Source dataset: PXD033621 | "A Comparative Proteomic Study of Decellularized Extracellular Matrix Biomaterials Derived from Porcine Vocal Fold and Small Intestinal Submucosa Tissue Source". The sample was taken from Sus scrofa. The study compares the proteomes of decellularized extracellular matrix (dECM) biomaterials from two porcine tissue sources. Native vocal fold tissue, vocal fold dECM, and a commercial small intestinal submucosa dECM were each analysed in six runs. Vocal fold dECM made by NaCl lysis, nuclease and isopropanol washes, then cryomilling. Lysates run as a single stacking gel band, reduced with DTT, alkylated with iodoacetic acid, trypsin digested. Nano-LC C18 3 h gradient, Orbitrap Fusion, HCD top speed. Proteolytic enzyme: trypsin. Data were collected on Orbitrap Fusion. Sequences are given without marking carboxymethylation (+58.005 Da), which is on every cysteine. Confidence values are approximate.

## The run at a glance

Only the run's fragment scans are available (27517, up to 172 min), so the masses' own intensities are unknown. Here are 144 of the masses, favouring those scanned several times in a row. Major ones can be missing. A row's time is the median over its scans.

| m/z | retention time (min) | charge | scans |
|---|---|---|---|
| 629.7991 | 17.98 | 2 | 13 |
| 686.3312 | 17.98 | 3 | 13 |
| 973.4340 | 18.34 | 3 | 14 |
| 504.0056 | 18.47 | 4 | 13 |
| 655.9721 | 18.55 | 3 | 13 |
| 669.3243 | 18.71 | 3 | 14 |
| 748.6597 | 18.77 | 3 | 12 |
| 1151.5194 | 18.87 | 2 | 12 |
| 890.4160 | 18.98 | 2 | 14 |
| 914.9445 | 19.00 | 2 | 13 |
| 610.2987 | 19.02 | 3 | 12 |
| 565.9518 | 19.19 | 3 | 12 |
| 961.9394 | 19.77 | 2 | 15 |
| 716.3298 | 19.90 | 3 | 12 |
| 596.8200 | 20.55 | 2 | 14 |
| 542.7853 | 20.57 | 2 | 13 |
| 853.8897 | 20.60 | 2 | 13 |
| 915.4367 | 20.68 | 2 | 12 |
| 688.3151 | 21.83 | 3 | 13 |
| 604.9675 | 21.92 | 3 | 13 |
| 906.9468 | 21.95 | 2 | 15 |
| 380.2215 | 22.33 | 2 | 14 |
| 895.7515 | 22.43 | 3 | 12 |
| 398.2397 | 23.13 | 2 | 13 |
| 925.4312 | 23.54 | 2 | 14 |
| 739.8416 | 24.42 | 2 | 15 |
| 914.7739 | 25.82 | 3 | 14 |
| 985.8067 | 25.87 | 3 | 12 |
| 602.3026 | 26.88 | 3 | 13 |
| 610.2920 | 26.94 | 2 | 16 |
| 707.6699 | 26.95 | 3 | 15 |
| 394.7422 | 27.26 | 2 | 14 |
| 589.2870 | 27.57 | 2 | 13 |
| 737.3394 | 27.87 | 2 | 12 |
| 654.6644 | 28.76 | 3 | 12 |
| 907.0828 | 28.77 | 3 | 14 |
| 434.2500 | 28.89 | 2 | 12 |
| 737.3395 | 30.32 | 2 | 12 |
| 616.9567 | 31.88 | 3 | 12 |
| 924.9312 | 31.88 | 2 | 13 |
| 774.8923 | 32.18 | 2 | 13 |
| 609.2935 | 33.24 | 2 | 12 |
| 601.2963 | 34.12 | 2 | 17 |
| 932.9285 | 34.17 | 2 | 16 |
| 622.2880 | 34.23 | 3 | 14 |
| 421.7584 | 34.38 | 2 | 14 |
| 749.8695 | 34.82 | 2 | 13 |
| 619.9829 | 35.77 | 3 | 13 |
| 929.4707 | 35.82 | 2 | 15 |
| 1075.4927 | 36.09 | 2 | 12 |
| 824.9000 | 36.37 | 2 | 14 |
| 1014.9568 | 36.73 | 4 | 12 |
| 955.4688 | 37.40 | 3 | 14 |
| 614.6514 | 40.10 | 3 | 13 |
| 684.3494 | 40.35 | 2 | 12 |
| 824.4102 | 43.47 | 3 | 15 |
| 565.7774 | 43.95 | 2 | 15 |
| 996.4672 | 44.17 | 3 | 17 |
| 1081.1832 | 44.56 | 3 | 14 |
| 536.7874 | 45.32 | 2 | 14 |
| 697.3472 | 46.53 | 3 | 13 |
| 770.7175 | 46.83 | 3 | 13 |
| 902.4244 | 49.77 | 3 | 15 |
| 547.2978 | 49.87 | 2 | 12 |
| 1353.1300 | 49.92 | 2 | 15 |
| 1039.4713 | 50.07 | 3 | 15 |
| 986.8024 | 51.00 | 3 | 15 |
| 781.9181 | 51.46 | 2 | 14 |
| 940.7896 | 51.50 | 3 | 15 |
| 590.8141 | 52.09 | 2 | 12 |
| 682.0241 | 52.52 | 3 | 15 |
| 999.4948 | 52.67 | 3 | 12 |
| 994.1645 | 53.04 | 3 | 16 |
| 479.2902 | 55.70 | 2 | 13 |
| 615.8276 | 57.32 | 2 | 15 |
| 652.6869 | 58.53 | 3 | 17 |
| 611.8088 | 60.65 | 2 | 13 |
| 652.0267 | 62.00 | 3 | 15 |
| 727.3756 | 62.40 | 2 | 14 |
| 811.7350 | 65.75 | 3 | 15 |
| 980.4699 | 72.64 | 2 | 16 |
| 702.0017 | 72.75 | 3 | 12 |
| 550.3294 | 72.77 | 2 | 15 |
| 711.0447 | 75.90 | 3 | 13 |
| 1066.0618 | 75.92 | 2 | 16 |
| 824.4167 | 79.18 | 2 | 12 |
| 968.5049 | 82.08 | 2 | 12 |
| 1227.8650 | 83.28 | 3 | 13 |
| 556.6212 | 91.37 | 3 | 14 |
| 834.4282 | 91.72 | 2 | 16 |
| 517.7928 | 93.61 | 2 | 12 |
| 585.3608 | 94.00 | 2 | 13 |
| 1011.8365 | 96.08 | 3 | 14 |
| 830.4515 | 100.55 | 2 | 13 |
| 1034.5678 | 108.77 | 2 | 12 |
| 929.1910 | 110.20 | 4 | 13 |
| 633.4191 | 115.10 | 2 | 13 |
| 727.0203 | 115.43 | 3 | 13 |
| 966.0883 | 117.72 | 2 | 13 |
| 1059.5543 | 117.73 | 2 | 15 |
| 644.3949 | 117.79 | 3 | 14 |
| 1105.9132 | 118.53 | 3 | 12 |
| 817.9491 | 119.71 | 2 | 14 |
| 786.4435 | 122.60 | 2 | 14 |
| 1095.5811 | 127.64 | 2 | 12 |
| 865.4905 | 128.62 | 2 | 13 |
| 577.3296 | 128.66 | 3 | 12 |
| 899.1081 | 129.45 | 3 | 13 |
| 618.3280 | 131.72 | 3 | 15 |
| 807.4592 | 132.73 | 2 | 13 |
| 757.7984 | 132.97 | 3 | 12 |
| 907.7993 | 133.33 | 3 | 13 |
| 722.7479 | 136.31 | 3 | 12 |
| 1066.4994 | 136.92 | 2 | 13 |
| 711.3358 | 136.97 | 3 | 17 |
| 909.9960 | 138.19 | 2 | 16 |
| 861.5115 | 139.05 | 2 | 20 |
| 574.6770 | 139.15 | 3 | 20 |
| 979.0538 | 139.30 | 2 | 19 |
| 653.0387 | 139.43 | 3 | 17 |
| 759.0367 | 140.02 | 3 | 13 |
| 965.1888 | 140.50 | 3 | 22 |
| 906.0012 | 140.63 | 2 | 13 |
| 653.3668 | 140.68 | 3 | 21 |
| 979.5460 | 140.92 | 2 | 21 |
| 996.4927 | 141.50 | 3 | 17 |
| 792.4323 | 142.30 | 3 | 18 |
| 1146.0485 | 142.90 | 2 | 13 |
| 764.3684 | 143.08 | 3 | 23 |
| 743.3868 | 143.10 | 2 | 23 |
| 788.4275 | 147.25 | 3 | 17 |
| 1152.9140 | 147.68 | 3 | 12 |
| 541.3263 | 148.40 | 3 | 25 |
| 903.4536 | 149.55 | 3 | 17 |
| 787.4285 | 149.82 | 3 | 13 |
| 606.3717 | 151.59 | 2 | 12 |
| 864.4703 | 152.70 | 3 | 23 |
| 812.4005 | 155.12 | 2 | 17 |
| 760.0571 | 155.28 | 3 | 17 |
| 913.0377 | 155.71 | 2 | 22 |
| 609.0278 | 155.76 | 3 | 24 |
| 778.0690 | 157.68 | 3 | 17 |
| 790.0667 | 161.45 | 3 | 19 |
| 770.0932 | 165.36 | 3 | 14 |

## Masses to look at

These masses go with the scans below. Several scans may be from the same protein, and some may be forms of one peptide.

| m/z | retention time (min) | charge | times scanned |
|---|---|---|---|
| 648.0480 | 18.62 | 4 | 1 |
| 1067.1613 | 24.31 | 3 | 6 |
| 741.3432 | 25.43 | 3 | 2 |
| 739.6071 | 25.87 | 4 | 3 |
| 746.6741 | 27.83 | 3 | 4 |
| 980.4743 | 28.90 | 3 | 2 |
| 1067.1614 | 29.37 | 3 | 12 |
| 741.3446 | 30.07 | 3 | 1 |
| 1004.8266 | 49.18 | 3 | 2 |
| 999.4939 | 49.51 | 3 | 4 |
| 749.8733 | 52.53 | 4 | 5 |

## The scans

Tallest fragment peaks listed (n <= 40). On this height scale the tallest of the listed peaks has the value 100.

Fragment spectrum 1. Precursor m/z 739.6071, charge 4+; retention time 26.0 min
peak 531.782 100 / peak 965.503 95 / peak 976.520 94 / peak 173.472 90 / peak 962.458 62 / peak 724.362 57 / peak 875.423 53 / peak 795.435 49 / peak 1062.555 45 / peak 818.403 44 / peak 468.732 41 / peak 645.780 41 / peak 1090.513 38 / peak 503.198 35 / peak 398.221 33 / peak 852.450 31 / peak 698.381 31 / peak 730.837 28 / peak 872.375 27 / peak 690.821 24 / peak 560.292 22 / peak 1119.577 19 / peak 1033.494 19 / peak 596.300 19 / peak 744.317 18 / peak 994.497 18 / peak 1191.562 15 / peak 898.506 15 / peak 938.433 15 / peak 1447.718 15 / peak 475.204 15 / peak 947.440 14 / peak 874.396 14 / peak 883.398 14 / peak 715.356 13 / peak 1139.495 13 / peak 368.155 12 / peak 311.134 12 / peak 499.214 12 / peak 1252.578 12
Shortlist:
#1 GAP[Oxidation]GEKGEGGP[Oxidation]P[Oxidation]GIAGQP[Oxidation]GGTGPP[Oxidation]GPP[Oxidation]GPQGVK (prob. 30%)
Protein: Collagen type III alpha 1 chain (COL3A1, A0A8D2BLC3), if the peptide is right
Ions assigned: [(698.381, "y7"), (795.435, "y8"), (398.221, "y8 2+"), (852.450, "y9"), (965.503, "y10"), (1062.555, "y11"), (531.782, "y11 2+"), (1119.577, "y12"), (560.292, "y12 2+"), (1447.718, "y16"), (724.362, "y16 2+"), (1139.495, "b13"), (1252.578, "b14"), (690.821, "b16 2+"), (715.356, "y16-H2O 2+"), (1191.562, "y27-H2O 2+"), (938.433, "b22-H2O 2+")]

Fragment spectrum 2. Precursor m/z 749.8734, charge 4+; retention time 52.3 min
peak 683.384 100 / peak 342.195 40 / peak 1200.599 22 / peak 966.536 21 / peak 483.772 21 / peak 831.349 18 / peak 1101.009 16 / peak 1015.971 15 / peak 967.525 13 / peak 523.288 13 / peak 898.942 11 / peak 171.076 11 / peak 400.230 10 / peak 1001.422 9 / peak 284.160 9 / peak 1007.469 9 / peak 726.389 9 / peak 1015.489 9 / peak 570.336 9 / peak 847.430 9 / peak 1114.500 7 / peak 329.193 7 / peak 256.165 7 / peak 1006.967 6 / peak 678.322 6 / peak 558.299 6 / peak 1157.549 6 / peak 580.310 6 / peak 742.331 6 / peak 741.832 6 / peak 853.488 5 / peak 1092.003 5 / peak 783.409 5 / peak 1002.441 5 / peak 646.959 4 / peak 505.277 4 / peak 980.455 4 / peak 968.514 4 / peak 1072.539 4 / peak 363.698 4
Shortlist: not identified

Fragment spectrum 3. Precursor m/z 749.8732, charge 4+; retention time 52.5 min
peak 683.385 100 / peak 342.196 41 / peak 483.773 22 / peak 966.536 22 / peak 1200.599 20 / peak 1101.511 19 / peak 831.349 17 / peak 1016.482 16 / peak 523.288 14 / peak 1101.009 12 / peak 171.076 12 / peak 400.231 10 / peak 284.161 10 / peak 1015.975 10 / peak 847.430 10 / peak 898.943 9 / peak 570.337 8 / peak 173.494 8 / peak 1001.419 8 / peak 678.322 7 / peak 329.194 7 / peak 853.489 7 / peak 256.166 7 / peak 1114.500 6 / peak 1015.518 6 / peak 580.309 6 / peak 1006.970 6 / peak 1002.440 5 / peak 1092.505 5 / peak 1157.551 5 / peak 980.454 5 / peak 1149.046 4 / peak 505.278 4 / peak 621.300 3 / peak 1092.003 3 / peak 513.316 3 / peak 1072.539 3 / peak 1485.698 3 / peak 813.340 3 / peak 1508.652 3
Shortlist: no reliable match

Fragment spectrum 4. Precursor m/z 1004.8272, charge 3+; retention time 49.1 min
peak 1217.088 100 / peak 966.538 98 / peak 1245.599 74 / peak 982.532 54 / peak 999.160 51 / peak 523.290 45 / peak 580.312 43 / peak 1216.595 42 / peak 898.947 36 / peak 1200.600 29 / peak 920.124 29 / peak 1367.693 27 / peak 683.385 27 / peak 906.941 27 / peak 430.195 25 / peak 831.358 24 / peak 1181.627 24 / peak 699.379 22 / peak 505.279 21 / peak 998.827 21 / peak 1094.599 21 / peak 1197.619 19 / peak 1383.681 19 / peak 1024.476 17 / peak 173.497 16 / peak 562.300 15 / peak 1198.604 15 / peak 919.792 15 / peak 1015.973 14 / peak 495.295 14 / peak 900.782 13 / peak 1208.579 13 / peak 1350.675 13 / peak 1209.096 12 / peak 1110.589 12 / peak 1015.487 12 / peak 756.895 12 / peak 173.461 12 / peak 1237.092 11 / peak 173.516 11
Shortlist:
#1 GPTGPIGP[Oxidation]P[Oxidation]GPAGQP[Oxidation]GDKGESGAP[Oxidation]GLP[Oxidation]GIAGP[Oxidation]R (prob. 15%)
#2 GPTGPIGPP[Oxidation]GP[Oxidation]AGQP[Oxidation]GDKGESGAP[Oxidation]GLP[Oxidation]GIAGP[Oxidation]R (prob. 15%)
Same sequence; the site is what is uncertain.
Protein: Collagen type III alpha 1 chain (COL3A1, A0A8D2BLC3), if the peptide is right
Ions assigned under the best match: [(699.379, "y7"), (982.532, "y10"), (1110.589, "y12"), (1197.619, "y13"), (1383.681, "y15"), (898.947, "y19 2+"), (1217.088, "y26 2+"), (1245.599, "y27 2+"), (1350.675, "y29 2+"), (919.792, "y30 3+"), (523.290, "b6"), (580.312, "b7"), (1216.595, "b14"), (1015.973, "b23 2+"), (1208.579, "y26-NH3 2+"), (1237.092, "y27-NH3 2+"), (505.279, "b6-H2O"), (562.300, "b7-H2O"), (1198.604, "b14-H2O"), (495.295, "a6"), (998.827, "parent-H2O 3+"), (999.160, "parent-NH3 3+"), (430.195, "int. DKGE"), (920.124, "y30 3+ isotope")]

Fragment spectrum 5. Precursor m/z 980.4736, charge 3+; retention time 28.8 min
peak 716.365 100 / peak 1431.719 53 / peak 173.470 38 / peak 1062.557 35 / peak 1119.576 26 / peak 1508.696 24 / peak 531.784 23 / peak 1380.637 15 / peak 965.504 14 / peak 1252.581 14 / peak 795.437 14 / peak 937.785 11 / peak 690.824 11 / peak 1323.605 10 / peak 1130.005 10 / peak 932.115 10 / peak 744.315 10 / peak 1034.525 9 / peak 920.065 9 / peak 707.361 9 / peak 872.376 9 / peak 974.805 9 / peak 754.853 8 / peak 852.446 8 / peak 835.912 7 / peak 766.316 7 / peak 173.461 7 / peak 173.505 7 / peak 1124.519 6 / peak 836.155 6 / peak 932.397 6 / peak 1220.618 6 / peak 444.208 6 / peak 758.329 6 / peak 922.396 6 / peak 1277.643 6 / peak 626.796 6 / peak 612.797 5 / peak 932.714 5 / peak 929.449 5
Shortlist:
#1 GAP[Oxidation]GEKGEGGP[Oxidation]P[Oxidation]GIAGQPGGTGPP[Oxidation]GPP[Oxidation]GPQGVK (prob. 30%)
Protein: Collagen type III alpha 1 chain (COL3A1, A0A8D2BLC3), if the peptide is right
Ions assigned: [(795.437, "y8"), (852.446, "y9"), (965.504, "y10"), (1062.557, "y11"), (531.784, "y11 2+"), (1119.576, "y12"), (1220.618, "y13"), (1277.643, "y14"), (1431.719, "y16"), (716.365, "y16 2+"), (937.785, "y31 3+"), (1252.581, "b14"), (626.796, "b14 2+"), (1323.605, "b15"), (1380.637, "b16"), (690.824, "b16 2+"), (1508.696, "b17"), (754.853, "b17 2+"), (707.361, "y16-H2O 2+"), (835.912, "y19-NH3 2+"), (974.805, "parent-NH3 3+"), (444.208, "int. EKGE")]

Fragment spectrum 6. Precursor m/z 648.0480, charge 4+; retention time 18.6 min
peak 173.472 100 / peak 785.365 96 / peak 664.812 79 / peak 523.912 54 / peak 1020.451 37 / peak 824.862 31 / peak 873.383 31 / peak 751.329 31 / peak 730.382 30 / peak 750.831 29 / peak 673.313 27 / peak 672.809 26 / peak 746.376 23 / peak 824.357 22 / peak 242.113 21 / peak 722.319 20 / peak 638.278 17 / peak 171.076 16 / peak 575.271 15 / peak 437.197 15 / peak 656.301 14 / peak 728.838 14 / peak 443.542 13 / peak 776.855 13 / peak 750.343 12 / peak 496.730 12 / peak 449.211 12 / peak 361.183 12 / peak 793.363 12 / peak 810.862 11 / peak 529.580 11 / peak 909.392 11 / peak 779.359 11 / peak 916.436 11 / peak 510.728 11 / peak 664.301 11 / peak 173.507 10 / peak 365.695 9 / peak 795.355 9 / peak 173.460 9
Shortlist:
#1 GEHGPP[Oxidation]GPAGFP[Oxidation]GAP[Oxidation]GQNGEP[Oxidation]GAKGER (prob. 35%)
Protein: Collagen type III alpha 1 chain (COL3A1, A0A8D2BLC3), if the peptide is right
Ions assigned: [(361.183, "y3"), (730.382, "y7"), (365.695, "y7 2+"), (664.812, "y13 2+"), (443.542, "y13 3+"), (728.838, "y15 2+"), (785.365, "y16 2+"), (523.912, "y16 3+"), (873.383, "b10"), (437.197, "b10 2+"), (1020.451, "b11"), (510.728, "b11 2+"), (656.301, "y13-NH3 2+"), (776.855, "y16-NH3 2+"), (171.076, "int. P[Oxidation]G"), (242.113, "int. P[Oxidation]GA")]

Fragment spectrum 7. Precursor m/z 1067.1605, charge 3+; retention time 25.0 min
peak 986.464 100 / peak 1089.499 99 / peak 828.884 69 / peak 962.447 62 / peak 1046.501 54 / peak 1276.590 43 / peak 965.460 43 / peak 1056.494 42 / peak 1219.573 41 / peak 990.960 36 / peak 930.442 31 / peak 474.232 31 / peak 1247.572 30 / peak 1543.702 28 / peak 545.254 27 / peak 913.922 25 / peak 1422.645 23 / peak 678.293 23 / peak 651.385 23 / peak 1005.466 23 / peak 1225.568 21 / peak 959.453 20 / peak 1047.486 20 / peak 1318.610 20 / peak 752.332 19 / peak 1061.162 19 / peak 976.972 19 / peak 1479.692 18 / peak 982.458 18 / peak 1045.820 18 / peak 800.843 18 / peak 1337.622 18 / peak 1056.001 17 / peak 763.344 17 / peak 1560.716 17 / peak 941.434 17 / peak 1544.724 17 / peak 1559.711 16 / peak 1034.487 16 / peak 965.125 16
Shortlist:
#1 GGAGP[Oxidation]P[Oxidation]GPEGGKGPAGPP[Oxidation]GPP[Oxidation]GAAGTP[Oxidation]GLQGM[Oxidation]P[Oxidation]GER (prob. 40%)
Protein: Collagen type III alpha 1 chain (COL3A1, A0A8D2BLC3), if the peptide is right
Ions assigned: [(474.232, "y4"), (678.293, "y6"), (1089.499, "y10"), (545.254, "y10 2+"), (1247.572, "y12"), (1318.610, "y13"), (1559.711, "y16"), (828.884, "y17 2+"), (913.922, "y19 2+"), (962.447, "y20 2+"), (990.960, "y21 2+"), (1337.622, "y29 2+"), (1422.645, "y31 2+"), (752.332, "b9"), (1219.573, "b15"), (1276.590, "b16"), (1543.702, "b19"), (941.434, "b23 2+"), (976.972, "b24 2+"), (1005.466, "b25 2+"), (1056.001, "b26 2+"), (930.442, "y20-CH4SO 2+"), (982.458, "y21-NH3 2+"), (763.344, "b19-H2O 2+"), (1047.486, "b26-NH3 2+"), (1061.162, "parent-H2O 3+"), (1056.494, "b26 2+ isotope"), (1560.716, "y16 isotope")]

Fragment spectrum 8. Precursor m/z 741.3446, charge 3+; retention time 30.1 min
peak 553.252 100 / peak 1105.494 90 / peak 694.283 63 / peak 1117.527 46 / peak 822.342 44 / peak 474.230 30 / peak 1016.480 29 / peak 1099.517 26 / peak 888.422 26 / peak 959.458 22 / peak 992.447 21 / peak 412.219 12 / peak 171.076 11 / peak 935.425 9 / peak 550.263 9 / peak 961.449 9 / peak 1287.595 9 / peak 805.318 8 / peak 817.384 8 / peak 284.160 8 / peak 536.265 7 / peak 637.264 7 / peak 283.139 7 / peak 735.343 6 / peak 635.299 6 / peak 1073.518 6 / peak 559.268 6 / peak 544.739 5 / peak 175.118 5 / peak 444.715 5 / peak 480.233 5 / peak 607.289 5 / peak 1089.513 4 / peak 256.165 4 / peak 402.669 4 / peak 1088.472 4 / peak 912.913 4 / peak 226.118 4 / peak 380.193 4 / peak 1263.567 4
Shortlist: no peptide assigned

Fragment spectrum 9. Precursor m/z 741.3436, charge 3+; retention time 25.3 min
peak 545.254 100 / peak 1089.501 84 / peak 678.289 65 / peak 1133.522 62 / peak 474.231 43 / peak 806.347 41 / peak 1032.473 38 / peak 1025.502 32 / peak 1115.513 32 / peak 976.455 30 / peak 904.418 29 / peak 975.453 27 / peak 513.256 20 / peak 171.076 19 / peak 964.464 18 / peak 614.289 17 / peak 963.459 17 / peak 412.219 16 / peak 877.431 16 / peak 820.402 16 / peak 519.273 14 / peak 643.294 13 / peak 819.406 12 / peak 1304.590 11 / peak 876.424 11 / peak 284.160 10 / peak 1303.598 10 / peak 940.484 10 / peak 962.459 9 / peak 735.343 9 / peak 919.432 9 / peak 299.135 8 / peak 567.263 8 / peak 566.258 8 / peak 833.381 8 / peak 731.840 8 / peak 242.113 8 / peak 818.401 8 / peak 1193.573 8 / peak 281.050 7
Shortlist:
#1 GP[Oxidation]AGPP[Oxidation]GPP[Oxidation]GAAGTP[Oxidation]GLQGM[Oxidation]P[Oxidation]GER (prob. 65%)
Protein: Collagen type III alpha 1 chain (COL3A1, A0A8D2BLC3), if the peptide is right
Ions assigned: [(474.231, "y4"), (678.289, "y6"), (806.347, "y7"), (919.432, "y8"), (976.455, "y9"), (1089.501, "y10"), (545.254, "y10 2+"), (962.459, "y20 2+"), (171.076, "b2"), (242.113, "b3"), (299.135, "b4"), (566.258, "b7"), (833.381, "b10"), (904.418, "b11"), (975.453, "b12"), (1032.473, "b13"), (1133.522, "b14"), (1303.598, "b16"), (614.289, "y6-CH4SO"), (1025.502, "y10-CH4SO"), (513.256, "y10-CH4SO 2+"), (1115.513, "b14-H2O"), (876.424, "a11"), (735.343, "parent-H2O 3+"), (284.160, "int. P[Oxidation]GL"), (412.219, "int. P[Oxidation]GLQ")]

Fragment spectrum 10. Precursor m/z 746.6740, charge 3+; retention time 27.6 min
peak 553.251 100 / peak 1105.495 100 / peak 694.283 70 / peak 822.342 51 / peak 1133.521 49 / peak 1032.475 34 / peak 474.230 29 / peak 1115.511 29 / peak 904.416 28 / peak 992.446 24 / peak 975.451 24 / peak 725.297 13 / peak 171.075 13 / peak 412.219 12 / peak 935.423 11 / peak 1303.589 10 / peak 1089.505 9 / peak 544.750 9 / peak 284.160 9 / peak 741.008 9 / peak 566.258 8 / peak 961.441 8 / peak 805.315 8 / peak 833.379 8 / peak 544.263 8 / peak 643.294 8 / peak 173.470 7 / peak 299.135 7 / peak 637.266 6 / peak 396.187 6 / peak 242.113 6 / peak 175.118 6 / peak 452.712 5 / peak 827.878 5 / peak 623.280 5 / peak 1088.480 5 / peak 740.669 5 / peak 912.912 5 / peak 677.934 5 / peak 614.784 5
Shortlist: unassigned

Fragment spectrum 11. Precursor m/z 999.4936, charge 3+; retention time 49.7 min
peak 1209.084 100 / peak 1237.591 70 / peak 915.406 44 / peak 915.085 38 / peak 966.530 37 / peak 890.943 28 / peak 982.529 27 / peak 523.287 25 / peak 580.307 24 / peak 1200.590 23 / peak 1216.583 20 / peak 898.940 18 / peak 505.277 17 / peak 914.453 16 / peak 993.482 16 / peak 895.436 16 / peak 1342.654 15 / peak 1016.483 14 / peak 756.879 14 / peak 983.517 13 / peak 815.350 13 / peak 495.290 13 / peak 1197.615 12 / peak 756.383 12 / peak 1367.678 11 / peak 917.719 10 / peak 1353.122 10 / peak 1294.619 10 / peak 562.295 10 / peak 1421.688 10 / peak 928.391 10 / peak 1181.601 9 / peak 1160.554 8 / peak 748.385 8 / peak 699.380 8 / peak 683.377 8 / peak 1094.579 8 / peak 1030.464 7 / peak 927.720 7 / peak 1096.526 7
Shortlist:
#1 GPTGPIGPP[Oxidation]GP[Oxidation]AGQP[Oxidation]GDKGESGAP[Oxidation]GLP[Oxidation]GIAGPR (prob. 30%)
Protein: Collagen type III alpha 1 chain (COL3A1, A0A8D2BLC3), if the peptide is right
Ions assigned: [(683.377, "y7"), (966.530, "y10"), (1094.579, "y12"), (1367.678, "y15"), (748.385, "y16 2+"), (890.943, "y19 2+"), (1160.554, "y25 2+"), (1209.084, "y26 2+"), (1237.591, "y27 2+"), (1342.654, "y29 2+"), (1421.688, "y31 2+"), (523.287, "b6"), (580.307, "b7"), (1216.583, "b14"), (505.277, "b6-H2O"), (562.295, "b7-H2O"), (495.290, "a6"), (993.482, "parent-H2O 3+")]

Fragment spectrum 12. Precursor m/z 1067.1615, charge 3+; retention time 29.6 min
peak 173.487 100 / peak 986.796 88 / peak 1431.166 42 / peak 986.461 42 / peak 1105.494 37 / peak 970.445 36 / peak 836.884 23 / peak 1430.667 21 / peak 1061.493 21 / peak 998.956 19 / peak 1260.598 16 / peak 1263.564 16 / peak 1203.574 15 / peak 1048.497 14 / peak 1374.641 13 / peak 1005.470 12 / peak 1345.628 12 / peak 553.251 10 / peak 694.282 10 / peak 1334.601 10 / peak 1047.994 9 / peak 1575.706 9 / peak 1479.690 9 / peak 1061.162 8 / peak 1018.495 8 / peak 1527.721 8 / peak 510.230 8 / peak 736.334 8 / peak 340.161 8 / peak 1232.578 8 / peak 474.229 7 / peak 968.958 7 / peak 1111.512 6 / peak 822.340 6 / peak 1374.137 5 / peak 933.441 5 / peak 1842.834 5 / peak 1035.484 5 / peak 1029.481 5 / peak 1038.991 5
Shortlist:
#1 GGAGPP[Oxidation]GPEGGKGPAGPP[Oxidation]GP[Oxidation]P[Oxidation]GAAGTP[Oxidation]GLQGM[Oxidation]P[Oxidation]GER (prob. 40%)
Protein: Collagen type III alpha 1 chain (COL3A1, A0A8D2BLC3), if the peptide is right
Ions assigned: [(474.229, "y4"), (836.884, "y17 2+"), (1842.834, "y19"), (970.445, "y20 2+"), (998.956, "y21 2+"), (1111.512, "y24 2+"), (1232.578, "y27 2+"), (1345.628, "y29 2+"), (1374.137, "y30 2+"), (1430.667, "y31 2+"), (340.161, "b5"), (510.230, "b7"), (1035.484, "b13"), (1203.574, "b15"), (1260.598, "b16"), (1527.721, "b19"), (1005.470, "b25 2+"), (1061.162, "parent-H2O 3+"), (1061.493, "parent-NH3 3+"), (1374.641, "y30 2+ isotope"), (1431.166, "y31 2+ isotope")]

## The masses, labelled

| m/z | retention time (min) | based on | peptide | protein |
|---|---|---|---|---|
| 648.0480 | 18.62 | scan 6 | GEHGPP[Oxidation]GPAGFP[Oxidation]GAP[Oxidation]GQNGEP[Oxidation]GAKGER (only a guess) | COL3A1, if the peptide is right |
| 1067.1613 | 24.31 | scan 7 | GGAGP[Oxidation]P[Oxidation]GPEGGKGPAGPP[Oxidation]GPP[Oxidation]GAAGTP[Oxidation]GLQGM[Oxidation]P[Oxidation]GER (only a guess) | COL3A1, if the peptide is right |
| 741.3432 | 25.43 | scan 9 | GP[Oxidation]AGPP[Oxidation]GPP[Oxidation]GAAGTP[Oxidation]GLQGM[Oxidation]P[Oxidation]GER (uncertain) | COL3A1, if the peptide is right |
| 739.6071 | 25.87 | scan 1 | GAP[Oxidation]GEKGEGGP[Oxidation]P[Oxidation]GIAGQP[Oxidation]GGTGPP[Oxidation]GPP[Oxidation]GPQGVK (only a guess) | COL3A1, if the peptide is right |
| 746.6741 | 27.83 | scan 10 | not assigned | - |
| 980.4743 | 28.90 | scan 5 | GAP[Oxidation]GEKGEGGP[Oxidation]P[Oxidation]GIAGQPGGTGPP[Oxidation]GPP[Oxidation]GPQGVK (only a guess) | COL3A1, if the peptide is right |
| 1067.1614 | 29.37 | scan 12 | GGAGPP[Oxidation]GPEGGKGPAGPP[Oxidation]GP[Oxidation]P[Oxidation]GAAGTP[Oxidation]GLQGM[Oxidation]P[Oxidation]GER (only a guess) | COL3A1, if the peptide is right |
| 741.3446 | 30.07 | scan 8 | not assigned | - |
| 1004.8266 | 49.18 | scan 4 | GPTGPIGP[Oxidation]P[Oxidation]GPAGQP[Oxidation]GDKGESGAP[Oxidation]GLP[Oxidation]GIAGP[Oxidation]R (only a guess) | COL3A1, if the peptide is right |
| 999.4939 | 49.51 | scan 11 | GPTGPIGPP[Oxidation]GP[Oxidation]AGQP[Oxidation]GDKGESGAP[Oxidation]GLP[Oxidation]GIAGPR (only a guess) | COL3A1, if the peptide is right |
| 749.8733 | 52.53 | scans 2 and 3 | not assigned | - |